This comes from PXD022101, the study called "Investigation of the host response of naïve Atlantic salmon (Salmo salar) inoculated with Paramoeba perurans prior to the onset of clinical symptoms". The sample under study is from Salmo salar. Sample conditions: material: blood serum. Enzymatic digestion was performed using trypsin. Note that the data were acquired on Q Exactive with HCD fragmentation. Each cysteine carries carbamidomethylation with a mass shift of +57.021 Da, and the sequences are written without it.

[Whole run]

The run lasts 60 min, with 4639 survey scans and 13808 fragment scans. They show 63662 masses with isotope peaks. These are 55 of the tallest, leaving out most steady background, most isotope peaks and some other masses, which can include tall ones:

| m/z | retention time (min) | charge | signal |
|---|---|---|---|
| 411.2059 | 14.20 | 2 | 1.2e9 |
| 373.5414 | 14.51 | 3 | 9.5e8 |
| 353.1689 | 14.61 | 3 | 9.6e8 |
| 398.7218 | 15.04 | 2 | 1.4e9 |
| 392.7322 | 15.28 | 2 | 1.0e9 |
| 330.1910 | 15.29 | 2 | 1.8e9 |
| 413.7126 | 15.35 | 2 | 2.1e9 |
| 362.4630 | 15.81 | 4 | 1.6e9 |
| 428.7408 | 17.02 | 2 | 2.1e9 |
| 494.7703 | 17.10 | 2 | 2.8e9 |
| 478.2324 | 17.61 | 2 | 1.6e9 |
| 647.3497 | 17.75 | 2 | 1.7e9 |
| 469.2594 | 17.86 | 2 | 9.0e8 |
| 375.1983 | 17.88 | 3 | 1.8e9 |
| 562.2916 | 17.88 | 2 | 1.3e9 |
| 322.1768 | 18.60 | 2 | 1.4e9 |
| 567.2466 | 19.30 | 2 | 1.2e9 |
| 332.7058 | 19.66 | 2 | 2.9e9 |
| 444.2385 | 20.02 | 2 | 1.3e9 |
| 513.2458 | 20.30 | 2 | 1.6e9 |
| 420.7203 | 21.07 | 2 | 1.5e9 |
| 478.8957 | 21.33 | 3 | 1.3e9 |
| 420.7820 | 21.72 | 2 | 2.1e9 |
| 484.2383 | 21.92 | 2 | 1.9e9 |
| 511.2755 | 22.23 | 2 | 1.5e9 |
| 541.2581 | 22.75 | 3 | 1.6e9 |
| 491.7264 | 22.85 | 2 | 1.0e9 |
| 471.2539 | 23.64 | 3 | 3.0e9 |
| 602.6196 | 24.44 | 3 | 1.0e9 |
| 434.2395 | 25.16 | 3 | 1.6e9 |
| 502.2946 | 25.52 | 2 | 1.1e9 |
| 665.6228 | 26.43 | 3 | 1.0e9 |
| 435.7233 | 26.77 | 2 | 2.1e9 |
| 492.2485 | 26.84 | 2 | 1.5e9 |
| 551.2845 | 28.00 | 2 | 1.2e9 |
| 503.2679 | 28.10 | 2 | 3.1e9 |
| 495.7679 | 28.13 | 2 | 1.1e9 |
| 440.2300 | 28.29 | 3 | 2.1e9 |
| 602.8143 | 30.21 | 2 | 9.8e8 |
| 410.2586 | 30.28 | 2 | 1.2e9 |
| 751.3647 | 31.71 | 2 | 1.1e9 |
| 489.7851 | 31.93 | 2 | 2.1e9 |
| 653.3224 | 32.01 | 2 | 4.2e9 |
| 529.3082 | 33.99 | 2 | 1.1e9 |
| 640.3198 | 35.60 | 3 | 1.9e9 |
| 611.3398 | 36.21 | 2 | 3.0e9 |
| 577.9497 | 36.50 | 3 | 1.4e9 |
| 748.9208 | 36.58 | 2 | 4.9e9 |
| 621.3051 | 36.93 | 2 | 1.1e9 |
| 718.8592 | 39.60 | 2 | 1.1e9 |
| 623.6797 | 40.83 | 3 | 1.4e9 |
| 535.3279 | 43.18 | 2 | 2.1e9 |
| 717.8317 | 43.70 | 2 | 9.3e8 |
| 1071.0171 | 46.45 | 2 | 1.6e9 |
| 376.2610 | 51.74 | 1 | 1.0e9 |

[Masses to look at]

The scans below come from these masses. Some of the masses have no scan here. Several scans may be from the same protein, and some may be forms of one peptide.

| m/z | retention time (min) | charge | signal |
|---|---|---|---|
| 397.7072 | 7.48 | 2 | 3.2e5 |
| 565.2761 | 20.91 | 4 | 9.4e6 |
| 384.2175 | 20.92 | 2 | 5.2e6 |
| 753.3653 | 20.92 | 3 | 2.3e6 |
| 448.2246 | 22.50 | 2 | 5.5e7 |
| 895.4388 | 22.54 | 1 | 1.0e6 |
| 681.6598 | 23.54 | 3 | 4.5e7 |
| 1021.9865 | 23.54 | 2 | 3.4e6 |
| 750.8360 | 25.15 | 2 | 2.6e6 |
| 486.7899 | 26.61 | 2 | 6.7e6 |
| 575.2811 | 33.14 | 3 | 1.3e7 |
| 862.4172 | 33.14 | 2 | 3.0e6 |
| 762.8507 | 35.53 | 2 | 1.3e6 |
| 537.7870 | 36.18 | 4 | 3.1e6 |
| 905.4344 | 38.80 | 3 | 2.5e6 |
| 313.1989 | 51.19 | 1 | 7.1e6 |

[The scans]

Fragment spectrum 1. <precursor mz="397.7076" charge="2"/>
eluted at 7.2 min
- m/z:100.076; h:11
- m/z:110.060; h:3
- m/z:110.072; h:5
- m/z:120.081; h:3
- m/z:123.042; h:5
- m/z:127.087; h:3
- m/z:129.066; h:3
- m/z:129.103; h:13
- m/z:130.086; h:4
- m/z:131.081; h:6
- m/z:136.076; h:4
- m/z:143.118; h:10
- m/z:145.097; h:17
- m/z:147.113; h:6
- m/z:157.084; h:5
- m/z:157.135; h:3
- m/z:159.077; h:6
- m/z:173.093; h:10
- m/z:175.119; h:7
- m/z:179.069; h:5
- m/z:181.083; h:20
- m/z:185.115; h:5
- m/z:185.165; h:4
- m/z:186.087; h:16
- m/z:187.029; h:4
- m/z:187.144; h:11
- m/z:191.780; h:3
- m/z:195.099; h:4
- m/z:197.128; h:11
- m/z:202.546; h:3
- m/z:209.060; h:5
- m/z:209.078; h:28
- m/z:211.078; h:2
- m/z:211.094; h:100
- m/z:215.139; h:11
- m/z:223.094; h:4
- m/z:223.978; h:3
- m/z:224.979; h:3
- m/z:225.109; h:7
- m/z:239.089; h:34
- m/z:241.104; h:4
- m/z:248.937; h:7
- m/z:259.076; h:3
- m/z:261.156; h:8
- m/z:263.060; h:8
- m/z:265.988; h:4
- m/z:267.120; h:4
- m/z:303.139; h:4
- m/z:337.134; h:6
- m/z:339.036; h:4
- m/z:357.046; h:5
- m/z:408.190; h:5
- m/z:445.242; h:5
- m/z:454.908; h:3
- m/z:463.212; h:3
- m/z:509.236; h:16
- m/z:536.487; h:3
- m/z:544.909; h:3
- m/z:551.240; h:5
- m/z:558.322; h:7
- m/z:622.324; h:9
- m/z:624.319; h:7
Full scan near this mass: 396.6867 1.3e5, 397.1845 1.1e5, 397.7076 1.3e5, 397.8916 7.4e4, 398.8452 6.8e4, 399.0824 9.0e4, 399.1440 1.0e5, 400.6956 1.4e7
Suggested sequence: ATLTM(ox)NK, probability 90%
From: Apolipoprotein B-100 isoform X1 (apobb.1, A0A1S3M8X5)
Ion assignments:
- m/z:100.076; h:11; ion:?
- m/z:110.060; h:3; ion:?
- m/z:110.072; h:5; ion:?
- m/z:120.081; h:3; ion:?
- m/z:123.042; h:5; ion:?
- m/z:127.087; h:3; ion:?
- m/z:129.066; h:3; ion:?
- m/z:129.103; h:13; ion:y1-H2O
- m/z:130.086; h:4; ion:y1-NH3
- m/z:131.081; h:6; ion:?
- m/z:136.076; h:4; ion:?
- m/z:143.118; h:10; ion:?
- m/z:145.097; h:17; ion:a2
- m/z:147.113; h:6; ion:y1
- m/z:157.084; h:5; ion:?
- m/z:157.135; h:3; ion:?
- m/z:159.077; h:6; ion:?
- m/z:173.093; h:10; ion:b2
- m/z:175.119; h:7; ion:?
- m/z:179.069; h:5; ion:?
- m/z:181.083; h:20; ion:?
- m/z:185.115; h:5; ion:?
- m/z:185.165; h:4; ion:?
- m/z:186.087; h:16; ion:?
- m/z:187.029; h:4; ion:?
- m/z:187.144; h:11; ion:?
- m/z:191.780; h:3; ion:?
- m/z:195.099; h:4; ion:?
- m/z:197.128; h:11; ion:?
- m/z:202.546; h:3; ion:?
- m/z:209.060; h:5; ion:?
- m/z:209.078; h:28; ion:?
- m/z:211.078; h:2; ion:?
- m/z:211.094; h:100; ion:?
- m/z:215.139; h:11; ion:?
- m/z:223.094; h:4; ion:?
- m/z:223.978; h:3; ion:?
- m/z:224.979; h:3; ion:?
- m/z:225.109; h:7; ion:?
- m/z:239.089; h:34; ion:?
- m/z:241.104; h:4; ion:?
- m/z:248.937; h:7; ion:?
- m/z:259.076; h:3; ion:?
- m/z:261.156; h:8; ion:y2
- m/z:263.060; h:8; ion:?
- m/z:265.988; h:4; ion:?
- m/z:267.120; h:4; ion:?
- m/z:303.139; h:4; ion:?
- m/z:337.134; h:6; ion:?
- m/z:339.036; h:4; ion:?
- m/z:357.046; h:5; ion:?
- m/z:408.190; h:5; ion:y3
- m/z:445.242; h:5; ion:y4-CH4SO
- m/z:454.908; h:3; ion:?
- m/z:463.212; h:3; ion:?
- m/z:509.236; h:16; ion:y4
- m/z:536.487; h:3; ion:?
- m/z:544.909; h:3; ion:?
- m/z:551.240; h:5; ion:?
- m/z:558.322; h:7; ion:y5-CH4SO
- m/z:622.324; h:9; ion:y5
- m/z:624.319; h:7; ion:?

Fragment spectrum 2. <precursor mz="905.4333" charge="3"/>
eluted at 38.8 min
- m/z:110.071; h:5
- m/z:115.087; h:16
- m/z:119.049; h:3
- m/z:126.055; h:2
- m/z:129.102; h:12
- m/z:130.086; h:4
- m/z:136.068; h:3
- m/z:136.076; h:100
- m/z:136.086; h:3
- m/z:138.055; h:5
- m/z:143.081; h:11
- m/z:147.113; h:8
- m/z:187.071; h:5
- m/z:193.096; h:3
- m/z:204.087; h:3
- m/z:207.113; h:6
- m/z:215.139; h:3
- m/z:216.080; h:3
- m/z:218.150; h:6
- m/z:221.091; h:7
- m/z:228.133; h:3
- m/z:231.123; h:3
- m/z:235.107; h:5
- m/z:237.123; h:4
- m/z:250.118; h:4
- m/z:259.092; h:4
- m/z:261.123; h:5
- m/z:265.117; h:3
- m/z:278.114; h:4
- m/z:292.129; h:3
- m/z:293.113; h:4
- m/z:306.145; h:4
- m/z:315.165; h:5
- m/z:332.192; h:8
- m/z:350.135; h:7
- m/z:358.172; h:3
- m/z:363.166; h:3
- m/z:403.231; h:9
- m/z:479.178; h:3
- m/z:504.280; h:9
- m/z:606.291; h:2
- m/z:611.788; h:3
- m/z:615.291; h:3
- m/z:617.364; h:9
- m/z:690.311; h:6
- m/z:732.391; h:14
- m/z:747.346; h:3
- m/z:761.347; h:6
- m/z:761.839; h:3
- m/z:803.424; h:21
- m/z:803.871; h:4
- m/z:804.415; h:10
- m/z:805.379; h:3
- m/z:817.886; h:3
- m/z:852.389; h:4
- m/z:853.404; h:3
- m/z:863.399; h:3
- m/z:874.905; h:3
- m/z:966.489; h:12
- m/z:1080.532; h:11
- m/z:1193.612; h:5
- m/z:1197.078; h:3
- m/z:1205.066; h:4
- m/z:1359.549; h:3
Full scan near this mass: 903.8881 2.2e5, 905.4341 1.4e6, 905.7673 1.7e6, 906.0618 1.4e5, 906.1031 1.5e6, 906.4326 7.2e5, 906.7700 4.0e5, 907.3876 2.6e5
Suggested sequence: AAYGEEELKHTYEINYADLTANAK, probability 99%
From: Apolipoprotein B-100 isoform X1 (apobb.1, A0A1S3M8X5)
Ion assignments:
- m/z:110.071; h:5; ion:H immonium
- m/z:115.087; h:16; ion:a2
- m/z:119.049; h:3; ion:?
- m/z:126.055; h:2; ion:?
- m/z:129.102; h:12; ion:y1-H2O
- m/z:130.086; h:4; ion:y1-NH3
- m/z:136.068; h:3; ion:?
- m/z:136.076; h:100; ion:Y immonium
- m/z:136.086; h:3; ion:?
- m/z:138.055; h:5; ion:?
- m/z:143.081; h:11; ion:b2
- m/z:147.113; h:8; ion:y1
- m/z:187.071; h:5; ion:int GE
- m/z:193.096; h:3; ion:int YG-CO
- m/z:204.087; h:3; ion:?
- m/z:207.113; h:6; ion:int AY-CO
- m/z:215.139; h:3; ion:int LT
- m/z:216.080; h:3; ion:?
- m/z:218.150; h:6; ion:y2
- m/z:221.091; h:7; ion:int YG
- m/z:228.133; h:3; ion:int IN
- m/z:231.123; h:3; ion:?
- m/z:235.107; h:5; ion:int AY
- m/z:237.123; h:4; ion:int TY-CO
- m/z:250.118; h:4; ion:int NY-CO
- m/z:259.092; h:4; ion:int EE
- m/z:261.123; h:5; ion:?
- m/z:265.117; h:3; ion:int TY
- m/z:278.114; h:4; ion:int NY
- m/z:292.129; h:3; ion:int AYG
- m/z:293.113; h:4; ion:int YE
- m/z:306.145; h:4; ion:b3
- m/z:315.165; h:5; ion:y3-NH3
- m/z:332.192; h:8; ion:y3
- m/z:350.135; h:7; ion:int YGE
- m/z:358.172; h:3; ion:int TANA
- m/z:363.166; h:3; ion:b4
- m/z:403.231; h:9; ion:y4
- m/z:479.178; h:3; ion:int YGEE
- m/z:504.280; h:9; ion:y5
- m/z:606.291; h:2; ion:b11-H2O^2
- m/z:611.788; h:3; ion:?
- m/z:615.291; h:3; ion:b11^2
- m/z:617.364; h:9; ion:y6
- m/z:690.311; h:6; ion:?
- m/z:732.391; h:14; ion:y7
- m/z:747.346; h:3; ion:?
- m/z:761.347; h:6; ion:b13^2
- m/z:761.839; h:3; ion:?
- m/z:803.424; h:21; ion:y8
- m/z:803.871; h:4; ion:?
- m/z:804.415; h:10; ion:?
- m/z:805.379; h:3; ion:?
- m/z:817.886; h:3; ion:b14^2
- m/z:852.389; h:4; ion:?
- m/z:853.404; h:3; ion:y15-H2O^2
- m/z:863.399; h:3; ion:?
- m/z:874.905; h:3; ion:b15^2
- m/z:966.489; h:12; ion:y9
- m/z:1080.532; h:11; ion:y10
- m/z:1193.612; h:5; ion:y11
- m/z:1197.078; h:3; ion:?
- m/z:1205.066; h:4; ion:y21^2
- m/z:1359.549; h:3; ion:?

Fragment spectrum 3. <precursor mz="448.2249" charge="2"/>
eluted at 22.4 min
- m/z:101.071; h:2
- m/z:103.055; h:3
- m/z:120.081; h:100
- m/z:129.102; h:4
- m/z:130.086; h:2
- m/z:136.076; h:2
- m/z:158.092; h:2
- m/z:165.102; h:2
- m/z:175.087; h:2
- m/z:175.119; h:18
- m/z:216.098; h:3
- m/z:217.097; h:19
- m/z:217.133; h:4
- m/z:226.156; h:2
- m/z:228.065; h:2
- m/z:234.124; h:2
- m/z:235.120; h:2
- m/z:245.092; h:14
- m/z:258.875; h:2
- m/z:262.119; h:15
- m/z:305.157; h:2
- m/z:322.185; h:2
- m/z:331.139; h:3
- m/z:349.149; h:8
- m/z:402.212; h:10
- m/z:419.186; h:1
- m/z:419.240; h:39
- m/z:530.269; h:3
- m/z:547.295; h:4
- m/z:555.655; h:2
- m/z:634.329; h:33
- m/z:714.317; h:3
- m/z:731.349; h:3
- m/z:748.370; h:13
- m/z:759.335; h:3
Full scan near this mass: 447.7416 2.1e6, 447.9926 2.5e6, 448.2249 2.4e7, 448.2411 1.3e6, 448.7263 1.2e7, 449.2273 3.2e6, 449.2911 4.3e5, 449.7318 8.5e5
Suggested sequence: FNSQPFR, probability 99%
From: Apolipoprotein B-100 isoform X1 (apobb.1, A0A1S3M8X5)
Ion assignments:
- m/z:101.071; h:2; ion:Q immonium
- m/z:103.055; h:3; ion:?
- m/z:120.081; h:100; ion:F immonium
- m/z:129.102; h:4; ion:?
- m/z:130.086; h:2; ion:?
- m/z:136.076; h:2; ion:?
- m/z:158.092; h:2; ion:y1-NH3
- m/z:165.102; h:2; ion:?
- m/z:175.087; h:2; ion:?
- m/z:175.119; h:18; ion:y1
- m/z:216.098; h:3; ion:int SQ
- m/z:217.097; h:19; ion:?
- m/z:217.133; h:4; ion:?
- m/z:226.156; h:2; ion:?
- m/z:228.065; h:2; ion:?
- m/z:234.124; h:2; ion:a2
- m/z:235.120; h:2; ion:?
- m/z:245.092; h:14; ion:b2-NH3
- m/z:258.875; h:2; ion:?
- m/z:262.119; h:15; ion:b2
- m/z:305.157; h:2; ion:y2-NH3
- m/z:322.185; h:2; ion:y2
- m/z:331.139; h:3; ion:b3-H2O
- m/z:349.149; h:8; ion:b3
- m/z:402.212; h:10; ion:y3-NH3
- m/z:419.186; h:1; ion:?
- m/z:419.240; h:39; ion:y3
- m/z:530.269; h:3; ion:y4-NH3
- m/z:547.295; h:4; ion:y4
- m/z:555.655; h:2; ion:?
- m/z:634.329; h:33; ion:y5
- m/z:714.317; h:3; ion:?
- m/z:731.349; h:3; ion:y6-NH3
- m/z:748.370; h:13; ion:y6
- m/z:759.335; h:3; ion:?

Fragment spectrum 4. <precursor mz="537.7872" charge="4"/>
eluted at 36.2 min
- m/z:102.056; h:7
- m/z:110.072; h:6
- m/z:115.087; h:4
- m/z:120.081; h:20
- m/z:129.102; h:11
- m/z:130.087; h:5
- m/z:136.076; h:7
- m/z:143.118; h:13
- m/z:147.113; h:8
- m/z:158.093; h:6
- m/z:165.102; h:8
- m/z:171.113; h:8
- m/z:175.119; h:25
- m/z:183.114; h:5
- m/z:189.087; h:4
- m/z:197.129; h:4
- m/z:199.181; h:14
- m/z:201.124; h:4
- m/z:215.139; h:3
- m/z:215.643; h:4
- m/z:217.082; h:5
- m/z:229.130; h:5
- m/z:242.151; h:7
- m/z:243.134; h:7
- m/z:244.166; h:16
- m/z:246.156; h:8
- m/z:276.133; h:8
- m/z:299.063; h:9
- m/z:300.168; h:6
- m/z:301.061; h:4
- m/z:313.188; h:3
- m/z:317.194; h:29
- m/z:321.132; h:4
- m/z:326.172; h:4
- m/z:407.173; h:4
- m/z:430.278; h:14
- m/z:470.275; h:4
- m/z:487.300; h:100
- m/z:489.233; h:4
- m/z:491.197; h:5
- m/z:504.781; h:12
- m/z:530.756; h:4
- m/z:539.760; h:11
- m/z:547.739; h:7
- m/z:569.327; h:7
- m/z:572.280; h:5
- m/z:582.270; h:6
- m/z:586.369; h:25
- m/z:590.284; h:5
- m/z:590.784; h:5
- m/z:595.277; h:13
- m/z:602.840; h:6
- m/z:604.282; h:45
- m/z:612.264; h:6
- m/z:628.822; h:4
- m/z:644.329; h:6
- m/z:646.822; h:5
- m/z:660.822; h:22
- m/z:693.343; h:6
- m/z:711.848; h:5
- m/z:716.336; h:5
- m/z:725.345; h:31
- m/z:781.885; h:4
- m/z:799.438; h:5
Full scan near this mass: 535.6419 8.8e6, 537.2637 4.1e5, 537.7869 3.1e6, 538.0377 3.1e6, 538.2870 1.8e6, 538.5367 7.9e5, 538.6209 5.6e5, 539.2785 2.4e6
Suggested sequence: LLGAHM(ox)SHNTELEIVGLAAR, probability 98%
From: Apolipoprotein B-100 isoform X1 (apobb.1, A0A1S3M8X5)
Ion assignments:
- m/z:102.056; h:7; ion:E immonium
- m/z:110.072; h:6; ion:H immonium
- m/z:115.087; h:4; ion:?
- m/z:120.081; h:20; ion:?
- m/z:129.102; h:11; ion:?
- m/z:130.087; h:5; ion:?
- m/z:136.076; h:7; ion:?
- m/z:143.118; h:13; ion:int LG-CO
- m/z:147.113; h:8; ion:?
- m/z:158.093; h:6; ion:y1-NH3
- m/z:165.102; h:8; ion:?
- m/z:171.113; h:8; ion:int LG
- m/z:175.119; h:25; ion:y1
- m/z:183.114; h:5; ion:?
- m/z:189.087; h:4; ion:?
- m/z:197.129; h:4; ion:?
- m/z:199.181; h:14; ion:a2
- m/z:201.124; h:4; ion:?
- m/z:215.139; h:3; ion:int EL-CO
- m/z:215.643; h:4; ion:y4^2
- m/z:217.082; h:5; ion:?
- m/z:229.130; h:5; ion:y2-NH3
- m/z:242.151; h:7; ion:int LGA
- m/z:243.134; h:7; ion:int EL
- m/z:244.166; h:16; ion:?
- m/z:246.156; h:8; ion:y2
- m/z:276.133; h:8; ion:?
- m/z:299.063; h:9; ion:?
- m/z:300.168; h:6; ion:y3-NH3
- m/z:301.061; h:4; ion:?
- m/z:313.188; h:3; ion:int GLAA
- m/z:317.194; h:29; ion:y3
- m/z:321.132; h:4; ion:?
- m/z:326.172; h:4; ion:?
- m/z:407.173; h:4; ion:?
- m/z:430.278; h:14; ion:y4
- m/z:470.275; h:4; ion:y5-NH3
- m/z:487.300; h:100; ion:y5
- m/z:489.233; h:4; ion:b9^2
- m/z:491.197; h:5; ion:?
- m/z:504.781; h:12; ion:?
- m/z:530.756; h:4; ion:b10-H2O^2
- m/z:539.760; h:11; ion:b10^2
- m/z:547.739; h:7; ion:?
- m/z:569.327; h:7; ion:?
- m/z:572.280; h:5; ion:?
- m/z:582.270; h:6; ion:?
- m/z:586.369; h:25; ion:y6
- m/z:590.284; h:5; ion:?
- m/z:590.784; h:5; ion:?
- m/z:595.277; h:13; ion:b11-H2O^2
- m/z:602.840; h:6; ion:?
- m/z:604.282; h:45; ion:b11^2
- m/z:612.264; h:6; ion:?
- m/z:628.822; h:4; ion:?
- m/z:644.329; h:6; ion:?
- m/z:646.822; h:5; ion:?
- m/z:660.822; h:22; ion:b12^2
- m/z:693.343; h:6; ion:?
- m/z:711.848; h:5; ion:?
- m/z:716.336; h:5; ion:b13-H2O^2
- m/z:725.345; h:31; ion:b13^2
- m/z:781.885; h:4; ion:b14^2
- m/z:799.438; h:5; ion:?

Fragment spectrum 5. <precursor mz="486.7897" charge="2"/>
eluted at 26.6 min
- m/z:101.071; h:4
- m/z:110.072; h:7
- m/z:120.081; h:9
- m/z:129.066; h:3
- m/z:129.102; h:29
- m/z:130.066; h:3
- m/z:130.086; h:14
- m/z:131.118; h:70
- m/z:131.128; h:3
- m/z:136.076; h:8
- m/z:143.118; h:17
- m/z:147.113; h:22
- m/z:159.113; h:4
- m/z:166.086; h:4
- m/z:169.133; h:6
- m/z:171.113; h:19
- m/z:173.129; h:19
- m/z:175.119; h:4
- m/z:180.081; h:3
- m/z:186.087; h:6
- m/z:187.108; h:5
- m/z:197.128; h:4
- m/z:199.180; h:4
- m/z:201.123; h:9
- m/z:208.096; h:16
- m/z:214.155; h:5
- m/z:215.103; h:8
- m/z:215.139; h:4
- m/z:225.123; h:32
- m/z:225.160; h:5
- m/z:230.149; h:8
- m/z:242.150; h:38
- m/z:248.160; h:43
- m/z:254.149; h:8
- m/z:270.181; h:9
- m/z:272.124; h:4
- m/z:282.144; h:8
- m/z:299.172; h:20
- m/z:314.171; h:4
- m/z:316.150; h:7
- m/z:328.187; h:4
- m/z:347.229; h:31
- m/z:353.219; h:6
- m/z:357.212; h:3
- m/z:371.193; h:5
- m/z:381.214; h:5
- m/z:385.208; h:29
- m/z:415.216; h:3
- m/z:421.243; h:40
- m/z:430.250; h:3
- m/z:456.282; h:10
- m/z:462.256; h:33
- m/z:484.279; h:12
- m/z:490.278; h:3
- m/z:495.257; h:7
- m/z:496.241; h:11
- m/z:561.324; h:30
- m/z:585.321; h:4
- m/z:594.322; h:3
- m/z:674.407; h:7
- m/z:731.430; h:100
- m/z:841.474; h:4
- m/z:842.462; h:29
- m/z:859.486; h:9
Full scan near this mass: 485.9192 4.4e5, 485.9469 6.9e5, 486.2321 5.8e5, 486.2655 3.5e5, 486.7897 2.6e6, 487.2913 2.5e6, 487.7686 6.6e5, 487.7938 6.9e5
Suggested sequence: IQGIVDVTK, probability 99%
From: Apolipoprotein B-100 isoform X1 (apobb.1, A0A1S3M8X5)
Ion assignments:
- m/z:101.071; h:4; ion:Q immonium
- m/z:110.072; h:7; ion:?
- m/z:120.081; h:9; ion:?
- m/z:129.066; h:3; ion:?
- m/z:129.102; h:29; ion:y1-H2O
- m/z:130.066; h:3; ion:?
- m/z:130.086; h:14; ion:y1-NH3
- m/z:131.118; h:70; ion:?
- m/z:131.128; h:3; ion:?
- m/z:136.076; h:8; ion:?
- m/z:143.118; h:17; ion:int GI-CO
- m/z:147.113; h:22; ion:y1
- m/z:159.113; h:4; ion:?
- m/z:166.086; h:4; ion:?
- m/z:169.133; h:6; ion:?
- m/z:171.113; h:19; ion:int GI
- m/z:173.129; h:19; ion:int VT-CO
- m/z:175.119; h:4; ion:?
- m/z:180.081; h:3; ion:?
- m/z:186.087; h:6; ion:int QG
- m/z:187.108; h:5; ion:int VD-CO
- m/z:197.128; h:4; ion:?
- m/z:199.180; h:4; ion:?
- m/z:201.123; h:9; ion:int VT
- m/z:208.096; h:16; ion:?
- m/z:214.155; h:5; ion:a2
- m/z:215.103; h:8; ion:int VD
- m/z:215.139; h:4; ion:?
- m/z:225.123; h:32; ion:b2-NH3
- m/z:225.160; h:5; ion:?
- m/z:230.149; h:8; ion:y2-H2O
- m/z:242.150; h:38; ion:b2
- m/z:248.160; h:43; ion:y2
- m/z:254.149; h:8; ion:?
- m/z:270.181; h:9; ion:int GIV
- m/z:272.124; h:4; ion:?
- m/z:282.144; h:8; ion:b3-NH3
- m/z:299.172; h:20; ion:b3
- m/z:314.171; h:4; ion:int VDV
- m/z:316.150; h:7; ion:int DVT
- m/z:328.187; h:4; ion:int IVD
- m/z:347.229; h:31; ion:y3
- m/z:353.219; h:6; ion:?
- m/z:357.212; h:3; ion:y7-H2O^2
- m/z:371.193; h:5; ion:?
- m/z:381.214; h:5; ion:?
- m/z:385.208; h:29; ion:int GIVD
- m/z:415.216; h:3; ion:int VDVT
- m/z:421.243; h:40; ion:y8-H2O^2
- m/z:430.250; h:3; ion:y8^2
- m/z:456.282; h:10; ion:?
- m/z:462.256; h:33; ion:y4
- m/z:484.279; h:12; ion:?
- m/z:490.278; h:3; ion:?
- m/z:495.257; h:7; ion:?
- m/z:496.241; h:11; ion:?
- m/z:561.324; h:30; ion:y5
- m/z:585.321; h:4; ion:?
- m/z:594.322; h:3; ion:?
- m/z:674.407; h:7; ion:y6
- m/z:731.430; h:100; ion:y7
- m/z:841.474; h:4; ion:y8-H2O
- m/z:842.462; h:29; ion:y8-NH3
- m/z:859.486; h:9; ion:y8

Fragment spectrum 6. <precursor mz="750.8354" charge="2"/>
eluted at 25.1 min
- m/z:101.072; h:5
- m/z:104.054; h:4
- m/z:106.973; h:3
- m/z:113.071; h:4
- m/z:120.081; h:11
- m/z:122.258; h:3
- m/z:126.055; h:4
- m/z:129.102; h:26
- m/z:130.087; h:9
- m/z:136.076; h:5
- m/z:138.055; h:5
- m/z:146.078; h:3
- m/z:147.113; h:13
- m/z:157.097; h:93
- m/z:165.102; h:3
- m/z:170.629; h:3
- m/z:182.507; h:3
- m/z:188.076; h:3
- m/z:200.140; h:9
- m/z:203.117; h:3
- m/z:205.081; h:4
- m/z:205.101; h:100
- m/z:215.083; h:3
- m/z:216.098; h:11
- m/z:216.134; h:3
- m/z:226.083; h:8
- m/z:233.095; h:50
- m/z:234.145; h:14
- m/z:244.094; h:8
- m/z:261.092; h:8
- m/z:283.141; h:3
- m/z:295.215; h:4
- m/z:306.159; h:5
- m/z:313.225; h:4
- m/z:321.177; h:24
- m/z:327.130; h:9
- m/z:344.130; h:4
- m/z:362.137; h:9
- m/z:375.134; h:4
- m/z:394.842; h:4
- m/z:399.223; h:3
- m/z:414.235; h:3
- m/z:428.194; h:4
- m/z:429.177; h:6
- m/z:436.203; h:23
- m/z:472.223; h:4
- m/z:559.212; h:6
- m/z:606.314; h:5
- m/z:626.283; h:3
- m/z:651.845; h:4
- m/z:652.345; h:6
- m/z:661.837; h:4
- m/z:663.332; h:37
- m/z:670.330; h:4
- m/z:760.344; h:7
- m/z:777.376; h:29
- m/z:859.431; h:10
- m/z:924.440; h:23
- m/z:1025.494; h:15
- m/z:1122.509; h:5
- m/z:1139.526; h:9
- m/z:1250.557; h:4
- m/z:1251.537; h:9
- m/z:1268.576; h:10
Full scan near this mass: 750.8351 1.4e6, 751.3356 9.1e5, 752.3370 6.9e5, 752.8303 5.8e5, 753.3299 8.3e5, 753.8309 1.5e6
Suggested sequence: TMENTFNGGIDSSK, probability 99%
From: Apolipoprotein B-100 isoform X1 (apobb.1, A0A1S3M8X5)
Ion assignments:
- m/z:101.072; h:5; ion:?
- m/z:104.054; h:4; ion:M immonium
- m/z:106.973; h:3; ion:?
- m/z:113.071; h:4; ion:?
- m/z:120.081; h:11; ion:F immonium
- m/z:122.258; h:3; ion:?
- m/z:126.055; h:4; ion:?
- m/z:129.102; h:26; ion:y1-H2O
- m/z:130.087; h:9; ion:y1-NH3
- m/z:136.076; h:5; ion:?
- m/z:138.055; h:5; ion:?
- m/z:146.078; h:3; ion:?
- m/z:147.113; h:13; ion:y1
- m/z:157.097; h:93; ion:?
- m/z:165.102; h:3; ion:?
- m/z:170.629; h:3; ion:?
- m/z:182.507; h:3; ion:?
- m/z:188.076; h:3; ion:?
- m/z:200.140; h:9; ion:?
- m/z:203.117; h:3; ion:?
- m/z:205.081; h:4; ion:?
- m/z:205.101; h:100; ion:a2
- m/z:215.083; h:3; ion:b2-H2O
- m/z:216.098; h:11; ion:int NT
- m/z:216.134; h:3; ion:y2-H2O
- m/z:226.083; h:8; ion:int EN-H2O
- m/z:233.095; h:50; ion:b2
- m/z:234.145; h:14; ion:y2
- m/z:244.094; h:8; ion:int EN
- m/z:261.092; h:8; ion:int ME
- m/z:283.141; h:3; ion:?
- m/z:295.215; h:4; ion:?
- m/z:306.159; h:5; ion:?
- m/z:313.225; h:4; ion:?
- m/z:321.177; h:24; ion:y3
- m/z:327.130; h:9; ion:?
- m/z:344.130; h:4; ion:b3-H2O
- m/z:362.137; h:9; ion:b3
- m/z:375.134; h:4; ion:int MEN
- m/z:394.842; h:4; ion:?
- m/z:399.223; h:3; ion:?
- m/z:414.235; h:3; ion:?
- m/z:428.194; h:4; ion:?
- m/z:429.177; h:6; ion:?
- m/z:436.203; h:23; ion:y4
- m/z:472.223; h:4; ion:?
- m/z:559.212; h:6; ion:b5-H2O
- m/z:606.314; h:5; ion:y6
- m/z:626.283; h:3; ion:y12-NH3^2
- m/z:651.845; h:4; ion:?
- m/z:652.345; h:6; ion:?
- m/z:661.837; h:4; ion:?
- m/z:663.332; h:37; ion:y7
- m/z:670.330; h:4; ion:?
- m/z:760.344; h:7; ion:y8-NH3
- m/z:777.376; h:29; ion:y8
- m/z:859.431; h:10; ion:?
- m/z:924.440; h:23; ion:y9
- m/z:1025.494; h:15; ion:y10
- m/z:1122.509; h:5; ion:y11-NH3
- m/z:1139.526; h:9; ion:y11
- m/z:1250.557; h:4; ion:y12-H2O
- m/z:1251.537; h:9; ion:y12-NH3
- m/z:1268.576; h:10; ion:y12

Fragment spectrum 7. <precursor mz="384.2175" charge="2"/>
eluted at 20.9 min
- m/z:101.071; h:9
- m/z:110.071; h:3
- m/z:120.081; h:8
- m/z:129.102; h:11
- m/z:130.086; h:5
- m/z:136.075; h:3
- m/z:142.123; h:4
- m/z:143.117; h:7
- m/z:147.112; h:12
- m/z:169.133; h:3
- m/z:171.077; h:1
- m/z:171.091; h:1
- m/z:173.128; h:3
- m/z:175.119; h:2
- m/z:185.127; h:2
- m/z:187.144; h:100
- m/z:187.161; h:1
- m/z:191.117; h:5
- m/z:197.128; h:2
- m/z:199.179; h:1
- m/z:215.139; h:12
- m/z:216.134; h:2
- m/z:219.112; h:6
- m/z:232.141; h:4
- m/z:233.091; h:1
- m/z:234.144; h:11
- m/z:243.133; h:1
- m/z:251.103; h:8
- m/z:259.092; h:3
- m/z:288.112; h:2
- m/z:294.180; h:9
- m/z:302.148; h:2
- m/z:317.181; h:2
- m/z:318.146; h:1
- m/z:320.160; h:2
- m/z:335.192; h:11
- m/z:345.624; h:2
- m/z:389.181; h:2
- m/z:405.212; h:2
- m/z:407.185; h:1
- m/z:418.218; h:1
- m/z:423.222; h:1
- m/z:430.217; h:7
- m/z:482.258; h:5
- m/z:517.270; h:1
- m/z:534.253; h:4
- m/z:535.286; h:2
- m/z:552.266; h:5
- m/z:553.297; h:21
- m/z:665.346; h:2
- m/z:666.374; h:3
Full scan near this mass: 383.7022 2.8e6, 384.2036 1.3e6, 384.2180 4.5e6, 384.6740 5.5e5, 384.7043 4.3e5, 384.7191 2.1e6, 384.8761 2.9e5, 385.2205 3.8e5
Suggested sequence: TLAFTSK, probability 99%
From: Apolipoprotein B-100 isoform X1 (apobb.1, A0A1S3M8X5)
Ion assignments:
- m/z:101.071; h:9; ion:?
- m/z:110.071; h:3; ion:?
- m/z:120.081; h:8; ion:F immonium
- m/z:129.102; h:11; ion:y1-H2O
- m/z:130.086; h:5; ion:y1-NH3
- m/z:136.075; h:3; ion:?
- m/z:142.123; h:4; ion:?
- m/z:143.117; h:7; ion:?
- m/z:147.112; h:12; ion:y1
- m/z:169.133; h:3; ion:?
- m/z:171.077; h:1; ion:?
- m/z:171.091; h:1; ion:?
- m/z:173.128; h:3; ion:?
- m/z:175.119; h:2; ion:?
- m/z:185.127; h:2; ion:int LA
- m/z:187.144; h:100; ion:a2
- m/z:187.161; h:1; ion:?
- m/z:191.117; h:5; ion:int AF-CO
- m/z:197.128; h:2; ion:b2-H2O
- m/z:199.179; h:1; ion:?
- m/z:215.139; h:12; ion:b2
- m/z:216.134; h:2; ion:y2-H2O
- m/z:219.112; h:6; ion:int AF
- m/z:232.141; h:4; ion:?
- m/z:233.091; h:1; ion:?
- m/z:234.144; h:11; ion:y2
- m/z:243.133; h:1; ion:?
- m/z:251.103; h:8; ion:?
- m/z:259.092; h:3; ion:?
- m/z:288.112; h:2; ion:?
- m/z:294.180; h:9; ion:?
- m/z:302.148; h:2; ion:int AFT-H2O
- m/z:317.181; h:2; ion:y3-H2O
- m/z:318.146; h:1; ion:?
- m/z:320.160; h:2; ion:int AFT
- m/z:335.192; h:11; ion:y3
- m/z:345.624; h:2; ion:?
- m/z:389.181; h:2; ion:?
- m/z:405.212; h:2; ion:?
- m/z:407.185; h:1; ion:?
- m/z:418.218; h:1; ion:?
- m/z:423.222; h:1; ion:?
- m/z:430.217; h:7; ion:?
- m/z:482.258; h:5; ion:y4
- m/z:517.270; h:1; ion:?
- m/z:534.253; h:4; ion:?
- m/z:535.286; h:2; ion:y5-H2O
- m/z:552.266; h:5; ion:?
- m/z:553.297; h:21; ion:y5
- m/z:665.346; h:2; ion:?
- m/z:666.374; h:3; ion:y6

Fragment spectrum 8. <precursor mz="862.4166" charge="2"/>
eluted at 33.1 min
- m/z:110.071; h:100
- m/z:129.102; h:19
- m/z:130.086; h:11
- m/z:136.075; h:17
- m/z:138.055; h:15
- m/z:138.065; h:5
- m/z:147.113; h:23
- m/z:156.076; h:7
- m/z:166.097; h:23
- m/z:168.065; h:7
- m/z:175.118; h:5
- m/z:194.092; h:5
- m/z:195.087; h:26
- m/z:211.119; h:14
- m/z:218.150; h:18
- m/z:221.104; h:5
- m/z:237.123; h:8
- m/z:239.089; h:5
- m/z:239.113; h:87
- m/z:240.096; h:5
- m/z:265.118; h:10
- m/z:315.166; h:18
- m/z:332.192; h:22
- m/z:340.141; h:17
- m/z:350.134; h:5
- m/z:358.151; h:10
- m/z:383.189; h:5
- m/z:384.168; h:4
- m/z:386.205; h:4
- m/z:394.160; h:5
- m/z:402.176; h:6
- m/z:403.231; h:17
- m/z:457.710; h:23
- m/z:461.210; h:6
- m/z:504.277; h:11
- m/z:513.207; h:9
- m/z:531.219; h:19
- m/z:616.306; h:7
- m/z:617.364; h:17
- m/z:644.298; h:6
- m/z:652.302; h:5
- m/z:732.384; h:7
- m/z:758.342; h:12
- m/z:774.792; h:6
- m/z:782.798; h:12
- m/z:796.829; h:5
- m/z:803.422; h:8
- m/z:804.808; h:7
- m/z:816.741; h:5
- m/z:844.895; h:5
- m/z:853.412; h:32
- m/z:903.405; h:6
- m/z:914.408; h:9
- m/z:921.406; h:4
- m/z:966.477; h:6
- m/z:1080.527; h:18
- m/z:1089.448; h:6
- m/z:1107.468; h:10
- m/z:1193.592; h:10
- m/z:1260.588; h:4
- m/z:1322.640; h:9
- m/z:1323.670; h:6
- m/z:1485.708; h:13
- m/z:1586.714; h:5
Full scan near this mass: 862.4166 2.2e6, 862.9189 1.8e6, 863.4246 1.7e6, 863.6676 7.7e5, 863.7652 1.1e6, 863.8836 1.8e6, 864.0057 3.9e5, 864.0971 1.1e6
Relative to scan 2, the neutral mass is about 990.46 Da lighter. Shared peaks include that scan's y4, y5, y6, y7, y8, y9, y10 and y11.
Suggested sequence: HTYEINYADLTANAK, probability 99%
From: Apolipoprotein B-100 isoform X1 (apobb.1, A0A1S3M8X5)
Ion assignments:
- m/z:110.071; h:100; ion:H immonium
- m/z:129.102; h:19; ion:y1-H2O
- m/z:130.086; h:11; ion:y1-NH3
- m/z:136.075; h:17; ion:Y immonium
- m/z:138.055; h:15; ion:?
- m/z:138.065; h:5; ion:?
- m/z:147.113; h:23; ion:y1
- m/z:156.076; h:7; ion:?
- m/z:166.097; h:23; ion:?
- m/z:168.065; h:7; ion:?
- m/z:175.118; h:5; ion:?
- m/z:194.092; h:5; ion:?
- m/z:195.087; h:26; ion:?
- m/z:211.119; h:14; ion:a2
- m/z:218.150; h:18; ion:y2
- m/z:221.104; h:5; ion:b2-H2O
- m/z:237.123; h:8; ion:int TY-CO
- m/z:239.089; h:5; ion:?
- m/z:239.113; h:87; ion:b2
- m/z:240.096; h:5; ion:?
- m/z:265.118; h:10; ion:int TY
- m/z:315.166; h:18; ion:y3-NH3
- m/z:332.192; h:22; ion:y3
- m/z:340.141; h:17; ion:?
- m/z:350.134; h:5; ion:int YAD
- m/z:358.151; h:10; ion:?
- m/z:383.189; h:5; ion:?
- m/z:384.168; h:4; ion:b3-H2O
- m/z:386.205; h:4; ion:y4-NH3
- m/z:394.160; h:5; ion:int TYE
- m/z:402.176; h:6; ion:b3
- m/z:403.231; h:17; ion:y4
- m/z:457.710; h:23; ion:?
- m/z:461.210; h:6; ion:b7^2
- m/z:504.277; h:11; ion:y5
- m/z:513.207; h:9; ion:b4-H2O
- m/z:531.219; h:19; ion:b4
- m/z:616.306; h:7; ion:a5
- m/z:617.364; h:17; ion:y6
- m/z:644.298; h:6; ion:b5
- m/z:652.302; h:5; ion:b11-H2O^2
- m/z:732.384; h:7; ion:y7
- m/z:758.342; h:12; ion:b6
- m/z:774.792; h:6; ion:?
- m/z:782.798; h:12; ion:?
- m/z:796.829; h:5; ion:?
- m/z:803.422; h:8; ion:y8
- m/z:804.808; h:7; ion:?
- m/z:816.741; h:5; ion:?
- m/z:844.895; h:5; ion:?
- m/z:853.412; h:32; ion:p-H2O^2
- m/z:903.405; h:6; ion:b7-H2O
- m/z:914.408; h:9; ion:?
- m/z:921.406; h:4; ion:b7
- m/z:966.477; h:6; ion:y9
- m/z:1080.527; h:18; ion:y10
- m/z:1089.448; h:6; ion:b9-H2O
- m/z:1107.468; h:10; ion:b9
- m/z:1193.592; h:10; ion:y11
- m/z:1260.588; h:4; ion:?
- m/z:1322.640; h:9; ion:y12
- m/z:1323.670; h:6; ion:?
- m/z:1485.708; h:13; ion:y13
- m/z:1586.714; h:5; ion:?

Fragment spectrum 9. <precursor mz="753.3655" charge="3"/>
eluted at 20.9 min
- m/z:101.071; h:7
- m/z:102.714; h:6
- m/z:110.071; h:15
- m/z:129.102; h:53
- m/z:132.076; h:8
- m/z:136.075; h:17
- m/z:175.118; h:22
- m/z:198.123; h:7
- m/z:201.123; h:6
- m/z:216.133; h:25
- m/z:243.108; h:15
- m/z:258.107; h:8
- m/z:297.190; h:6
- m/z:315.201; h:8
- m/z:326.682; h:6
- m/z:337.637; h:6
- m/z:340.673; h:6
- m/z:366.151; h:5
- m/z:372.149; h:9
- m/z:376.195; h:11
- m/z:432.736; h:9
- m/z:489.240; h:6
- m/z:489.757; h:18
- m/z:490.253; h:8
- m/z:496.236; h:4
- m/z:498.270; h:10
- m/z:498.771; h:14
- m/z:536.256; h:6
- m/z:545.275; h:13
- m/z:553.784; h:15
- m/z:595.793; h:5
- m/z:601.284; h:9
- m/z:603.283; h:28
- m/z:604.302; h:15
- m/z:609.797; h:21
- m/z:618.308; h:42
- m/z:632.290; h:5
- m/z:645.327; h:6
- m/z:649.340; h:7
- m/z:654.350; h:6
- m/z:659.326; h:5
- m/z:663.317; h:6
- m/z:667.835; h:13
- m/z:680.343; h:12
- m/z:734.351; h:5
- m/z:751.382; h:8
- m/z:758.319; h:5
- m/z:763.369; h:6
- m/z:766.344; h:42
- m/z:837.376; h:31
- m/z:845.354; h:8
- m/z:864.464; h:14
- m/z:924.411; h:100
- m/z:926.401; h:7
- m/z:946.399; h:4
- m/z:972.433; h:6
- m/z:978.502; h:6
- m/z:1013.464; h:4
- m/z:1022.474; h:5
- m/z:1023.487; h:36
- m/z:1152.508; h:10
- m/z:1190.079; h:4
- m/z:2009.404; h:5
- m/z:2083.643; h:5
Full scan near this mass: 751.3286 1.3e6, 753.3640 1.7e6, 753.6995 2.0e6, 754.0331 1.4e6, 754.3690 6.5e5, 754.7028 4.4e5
Suggested sequence: SKVNNHALNQEVSAYNNAER, probability 99%
From: Apolipoprotein B-100 isoform X1 (apobb.1, A0A1S3M8X5)
Ion assignments:
- m/z:101.071; h:7; ion:Q immonium
- m/z:102.714; h:6; ion:?
- m/z:110.071; h:15; ion:H immonium
- m/z:129.102; h:53; ion:?
- m/z:132.076; h:8; ion:?
- m/z:136.075; h:17; ion:Y immonium
- m/z:175.118; h:22; ion:y1
- m/z:198.123; h:7; ion:b2-H2O
- m/z:201.123; h:6; ion:?
- m/z:216.133; h:25; ion:b2
- m/z:243.108; h:15; ion:int NQ
- m/z:258.107; h:8; ion:int QE
- m/z:297.190; h:6; ion:b3-H2O
- m/z:315.201; h:8; ion:b3
- m/z:326.682; h:6; ion:?
- m/z:337.637; h:6; ion:?
- m/z:340.673; h:6; ion:b6^2
- m/z:366.151; h:5; ion:int NNH
- m/z:372.149; h:9; ion:int NQE
- m/z:376.195; h:11; ion:b7^2
- m/z:432.736; h:9; ion:b8^2
- m/z:489.240; h:6; ion:y4
- m/z:489.757; h:18; ion:b9^2
- m/z:490.253; h:8; ion:?
- m/z:496.236; h:4; ion:?
- m/z:498.270; h:10; ion:?
- m/z:498.771; h:14; ion:?
- m/z:536.256; h:6; ion:?
- m/z:545.275; h:13; ion:b10-NH3^2
- m/z:553.784; h:15; ion:b10^2
- m/z:595.793; h:5; ion:?
- m/z:601.284; h:9; ion:?
- m/z:603.283; h:28; ion:y5
- m/z:604.302; h:15; ion:?
- m/z:609.797; h:21; ion:b11-NH3^2
- m/z:618.308; h:42; ion:b11^2
- m/z:632.290; h:5; ion:y11-NH3^2
- m/z:645.327; h:6; ion:?
- m/z:649.340; h:7; ion:?
- m/z:654.350; h:6; ion:?
- m/z:659.326; h:5; ion:b12-NH3^2
- m/z:663.317; h:6; ion:b6-NH3
- m/z:667.835; h:13; ion:b12^2
- m/z:680.343; h:12; ion:b6
- m/z:734.351; h:5; ion:b7-NH3
- m/z:751.382; h:8; ion:b7
- m/z:758.319; h:5; ion:?
- m/z:763.369; h:6; ion:?
- m/z:766.344; h:42; ion:y6
- m/z:837.376; h:31; ion:y7
- m/z:845.354; h:8; ion:?
- m/z:864.464; h:14; ion:b8
- m/z:924.411; h:100; ion:y8
- m/z:926.401; h:7; ion:?
- m/z:946.399; h:4; ion:?
- m/z:972.433; h:6; ion:y17^2
- m/z:978.502; h:6; ion:b9
- m/z:1013.464; h:4; ion:y18-NH3^2
- m/z:1022.474; h:5; ion:?
- m/z:1023.487; h:36; ion:y9
- m/z:1152.508; h:10; ion:y10
- m/z:1190.079; h:4; ion:?
- m/z:2009.404; h:5; ion:?
- m/z:2083.643; h:5; ion:?

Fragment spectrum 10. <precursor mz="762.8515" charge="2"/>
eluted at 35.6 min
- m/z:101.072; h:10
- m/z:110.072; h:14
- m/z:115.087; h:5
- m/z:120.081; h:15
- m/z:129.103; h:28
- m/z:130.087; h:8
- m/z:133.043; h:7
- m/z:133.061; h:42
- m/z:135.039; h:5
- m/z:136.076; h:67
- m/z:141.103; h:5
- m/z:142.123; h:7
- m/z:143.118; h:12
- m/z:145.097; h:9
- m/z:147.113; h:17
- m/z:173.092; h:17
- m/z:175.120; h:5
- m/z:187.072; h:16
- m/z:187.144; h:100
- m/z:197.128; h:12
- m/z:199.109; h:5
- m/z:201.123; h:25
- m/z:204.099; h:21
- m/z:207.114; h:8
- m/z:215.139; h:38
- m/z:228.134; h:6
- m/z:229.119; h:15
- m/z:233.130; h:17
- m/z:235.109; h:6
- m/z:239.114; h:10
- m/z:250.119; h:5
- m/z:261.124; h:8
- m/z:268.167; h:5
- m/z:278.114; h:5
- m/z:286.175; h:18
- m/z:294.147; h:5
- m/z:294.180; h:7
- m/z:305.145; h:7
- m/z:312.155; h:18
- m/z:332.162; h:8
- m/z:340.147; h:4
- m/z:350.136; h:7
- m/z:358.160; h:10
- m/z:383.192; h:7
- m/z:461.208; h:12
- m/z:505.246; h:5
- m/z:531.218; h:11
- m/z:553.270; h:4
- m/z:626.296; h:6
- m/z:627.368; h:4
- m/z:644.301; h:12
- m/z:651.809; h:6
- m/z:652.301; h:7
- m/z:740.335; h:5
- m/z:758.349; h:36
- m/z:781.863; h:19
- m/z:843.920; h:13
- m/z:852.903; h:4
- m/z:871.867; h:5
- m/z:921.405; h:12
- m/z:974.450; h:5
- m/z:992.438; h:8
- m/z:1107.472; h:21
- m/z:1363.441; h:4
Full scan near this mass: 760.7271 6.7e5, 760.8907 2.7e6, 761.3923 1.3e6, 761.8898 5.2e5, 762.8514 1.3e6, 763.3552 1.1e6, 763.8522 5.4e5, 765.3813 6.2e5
Compared with scan 8, this peptide measures about 199.13 Da lighter. The peaks in common include scan 8's b2, b4, b5, b6, b7, b7^2 and b9. Moved by the same mass: that scan's y3 to 133.061 (y1 here), y4 to 204.099 (y2 here), y5 to 305.145 (y3 here).
Suggested sequence: HTYEINYADLTAN, probability 99%
From: Apolipoprotein B-100 isoform X1 (apobb.1, A0A1S3M8X5)
Ion assignments:
- m/z:101.072; h:10; ion:?
- m/z:110.072; h:14; ion:H immonium
- m/z:115.087; h:5; ion:?
- m/z:120.081; h:15; ion:?
- m/z:129.103; h:28; ion:?
- m/z:130.087; h:8; ion:?
- m/z:133.043; h:7; ion:?
- m/z:133.061; h:42; ion:y1
- m/z:135.039; h:5; ion:?
- m/z:136.076; h:67; ion:Y immonium
- m/z:141.103; h:5; ion:?
- m/z:142.123; h:7; ion:?
- m/z:143.118; h:12; ion:?
- m/z:145.097; h:9; ion:?
- m/z:147.113; h:17; ion:?
- m/z:173.092; h:17; ion:?
- m/z:175.120; h:5; ion:?
- m/z:187.072; h:16; ion:y2-NH3
- m/z:187.144; h:100; ion:?
- m/z:197.128; h:12; ion:?
- m/z:199.109; h:5; ion:?
- m/z:201.123; h:25; ion:?
- m/z:204.099; h:21; ion:y2
- m/z:207.114; h:8; ion:?
- m/z:215.139; h:38; ion:?
- m/z:228.134; h:6; ion:?
- m/z:229.119; h:15; ion:?
- m/z:233.130; h:17; ion:?
- m/z:235.109; h:6; ion:?
- m/z:239.114; h:10; ion:b2
- m/z:250.119; h:5; ion:?
- m/z:261.124; h:8; ion:?
- m/z:268.167; h:5; ion:int LTA-H2O
- m/z:278.114; h:5; ion:?
- m/z:286.175; h:18; ion:int LTA
- m/z:294.147; h:5; ion:?
- m/z:294.180; h:7; ion:?
- m/z:305.145; h:7; ion:y3
- m/z:312.155; h:18; ion:?
- m/z:332.162; h:8; ion:?
- m/z:340.147; h:4; ion:?
- m/z:350.136; h:7; ion:int YAD
- m/z:358.160; h:10; ion:?
- m/z:383.192; h:7; ion:?
- m/z:461.208; h:12; ion:b7^2
- m/z:505.246; h:5; ion:?
- m/z:531.218; h:11; ion:b4
- m/z:553.270; h:4; ion:?
- m/z:626.296; h:6; ion:b5-H2O
- m/z:627.368; h:4; ion:?
- m/z:644.301; h:12; ion:b5
- m/z:651.809; h:6; ion:?
- m/z:652.301; h:7; ion:b11-H2O^2
- m/z:740.335; h:5; ion:b6-H2O
- m/z:758.349; h:36; ion:b6
- m/z:781.863; h:19; ion:?
- m/z:843.920; h:13; ion:?
- m/z:852.903; h:4; ion:?
- m/z:871.867; h:5; ion:?
- m/z:921.405; h:12; ion:b7
- m/z:974.450; h:5; ion:b8-H2O
- m/z:992.438; h:8; ion:b8
- m/z:1107.472; h:21; ion:b9
- m/z:1363.441; h:4; ion:?

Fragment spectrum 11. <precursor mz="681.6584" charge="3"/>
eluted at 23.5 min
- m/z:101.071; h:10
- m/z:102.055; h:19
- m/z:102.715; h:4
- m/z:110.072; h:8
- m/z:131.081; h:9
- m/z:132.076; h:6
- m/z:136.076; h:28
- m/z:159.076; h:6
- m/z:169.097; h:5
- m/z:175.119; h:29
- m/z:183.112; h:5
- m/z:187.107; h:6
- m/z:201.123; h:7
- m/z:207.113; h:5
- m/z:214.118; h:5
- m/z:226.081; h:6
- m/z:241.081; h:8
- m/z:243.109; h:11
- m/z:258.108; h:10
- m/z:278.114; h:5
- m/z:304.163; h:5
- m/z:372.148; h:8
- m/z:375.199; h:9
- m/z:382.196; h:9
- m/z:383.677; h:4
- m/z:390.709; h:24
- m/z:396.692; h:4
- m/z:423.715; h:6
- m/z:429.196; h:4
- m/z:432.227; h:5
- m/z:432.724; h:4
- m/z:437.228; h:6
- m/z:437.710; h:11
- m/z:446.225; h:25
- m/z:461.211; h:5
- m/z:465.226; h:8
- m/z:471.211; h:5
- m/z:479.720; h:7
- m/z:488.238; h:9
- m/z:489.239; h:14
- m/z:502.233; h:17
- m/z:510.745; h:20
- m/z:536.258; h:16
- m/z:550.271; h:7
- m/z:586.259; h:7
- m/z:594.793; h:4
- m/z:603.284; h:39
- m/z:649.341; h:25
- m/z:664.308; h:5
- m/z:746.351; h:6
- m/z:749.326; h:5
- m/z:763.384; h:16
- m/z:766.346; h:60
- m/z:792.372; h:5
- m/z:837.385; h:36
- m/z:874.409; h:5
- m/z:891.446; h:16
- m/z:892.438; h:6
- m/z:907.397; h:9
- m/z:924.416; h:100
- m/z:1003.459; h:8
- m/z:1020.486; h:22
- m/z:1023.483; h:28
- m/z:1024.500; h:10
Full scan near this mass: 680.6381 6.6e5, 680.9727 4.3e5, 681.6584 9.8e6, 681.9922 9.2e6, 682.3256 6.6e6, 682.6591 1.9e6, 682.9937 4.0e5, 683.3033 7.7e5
Relative to scan 9, the neutral mass is about 215.12 Da lighter. Recurring here: scan 9's y1, y4, y5, y6, y7, y8 and y9. Shifted by that mass, divided by the ion's charge: that scan's b7 to 536.258 (b5 here), b8 to 649.341 (b6 here), b9 to 763.384 (b7 here), b9^2 to 382.196 (b7^2 here), b10^2 to 446.225 (b8^2 here).
Suggested sequence: VNNHALNQEVSAYNNAER, probability 99%
From: Apolipoprotein B-100 isoform X1 (apobb.1, A0A1S3M8X5)
Ion assignments:
- m/z:101.071; h:10; ion:Q immonium
- m/z:102.055; h:19; ion:E immonium
- m/z:102.715; h:4; ion:?
- m/z:110.072; h:8; ion:H immonium
- m/z:131.081; h:9; ion:int SA-CO
- m/z:132.076; h:6; ion:?
- m/z:136.076; h:28; ion:Y immonium
- m/z:159.076; h:6; ion:int SA
- m/z:169.097; h:5; ion:int VS-H2O
- m/z:175.119; h:29; ion:y1
- m/z:183.112; h:5; ion:?
- m/z:187.107; h:6; ion:int VS
- m/z:201.123; h:7; ion:?
- m/z:207.113; h:5; ion:?
- m/z:214.118; h:5; ion:b2
- m/z:226.081; h:6; ion:?
- m/z:241.081; h:8; ion:?
- m/z:243.109; h:11; ion:int NQ
- m/z:258.108; h:10; ion:int QE
- m/z:278.114; h:5; ion:int YN
- m/z:304.163; h:5; ion:y2
- m/z:372.148; h:8; ion:int NQE
- m/z:375.199; h:9; ion:y3
- m/z:382.196; h:9; ion:b7^2
- m/z:383.677; h:4; ion:y6^2
- m/z:390.709; h:24; ion:?
- m/z:396.692; h:4; ion:?
- m/z:423.715; h:6; ion:?
- m/z:429.196; h:4; ion:?
- m/z:432.227; h:5; ion:?
- m/z:432.724; h:4; ion:?
- m/z:437.228; h:6; ion:?
- m/z:437.710; h:11; ion:b8-NH3^2
- m/z:446.225; h:25; ion:b8^2
- m/z:461.211; h:5; ion:?
- m/z:465.226; h:8; ion:?
- m/z:471.211; h:5; ion:?
- m/z:479.720; h:7; ion:?
- m/z:488.238; h:9; ion:?
- m/z:489.239; h:14; ion:y4
- m/z:502.233; h:17; ion:b9-NH3^2
- m/z:510.745; h:20; ion:b9^2
- m/z:536.258; h:16; ion:b5
- m/z:550.271; h:7; ion:?
- m/z:586.259; h:7; ion:y5-NH3
- m/z:594.793; h:4; ion:b11-H2O^2
- m/z:603.284; h:39; ion:y5
- m/z:649.341; h:25; ion:b6
- m/z:664.308; h:5; ion:?
- m/z:746.351; h:6; ion:b7-NH3
- m/z:749.326; h:5; ion:y6-NH3
- m/z:763.384; h:16; ion:b7
- m/z:766.346; h:60; ion:y6
- m/z:792.372; h:5; ion:?
- m/z:837.385; h:36; ion:y7
- m/z:874.409; h:5; ion:b8-NH3
- m/z:891.446; h:16; ion:b8
- m/z:892.438; h:6; ion:?
- m/z:907.397; h:9; ion:y8-NH3
- m/z:924.416; h:100; ion:y8
- m/z:1003.459; h:8; ion:b9-NH3
- m/z:1020.486; h:22; ion:b9
- m/z:1023.483; h:28; ion:y9
- m/z:1024.500; h:10; ion:?

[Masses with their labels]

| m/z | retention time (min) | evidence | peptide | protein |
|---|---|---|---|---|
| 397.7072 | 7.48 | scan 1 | ATLTM(ox)NK | apobb.1 |
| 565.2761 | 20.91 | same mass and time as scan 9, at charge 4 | SKVNNHALNQEVSAYNNAER | apobb.1 |
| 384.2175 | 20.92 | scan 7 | TLAFTSK | apobb.1 |
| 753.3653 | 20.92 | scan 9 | SKVNNHALNQEVSAYNNAER | apobb.1 |
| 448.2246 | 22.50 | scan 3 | FNSQPFR | apobb.1 |
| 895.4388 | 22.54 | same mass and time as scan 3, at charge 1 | FNSQPFR | apobb.1 |
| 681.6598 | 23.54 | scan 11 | VNNHALNQEVSAYNNAER | apobb.1 |
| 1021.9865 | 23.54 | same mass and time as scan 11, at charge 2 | VNNHALNQEVSAYNNAER | apobb.1 |
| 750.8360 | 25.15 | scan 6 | TMENTFNGGIDSSK | apobb.1 |
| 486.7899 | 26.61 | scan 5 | IQGIVDVTK | apobb.1 |
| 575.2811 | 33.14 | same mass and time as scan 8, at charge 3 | HTYEINYADLTANAK | apobb.1 |
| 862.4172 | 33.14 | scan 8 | HTYEINYADLTANAK | apobb.1 |
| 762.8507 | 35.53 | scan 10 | HTYEINYADLTAN | apobb.1 |
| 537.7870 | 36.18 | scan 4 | LLGAHM(ox)SHNTELEIVGLAAR | apobb.1 |
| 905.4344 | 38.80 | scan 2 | AAYGEEELKHTYEINYADLTANAK | apobb.1 |
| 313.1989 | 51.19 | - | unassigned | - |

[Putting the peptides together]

- Scans 1, 2, 3, 4, 5, 6, 7, 8, 9, 10 and 11: 11 peptides of Apolipoprotein B-100 isoform X1 (apobb.1, A0A1S3M8X5). These scans cover residues 1606-1612, 1628-1641, 1669-1675, 1735-1758, 1765-1784, 1791-1797, 1891-1910 and 2053-2061 of its 3630 residues.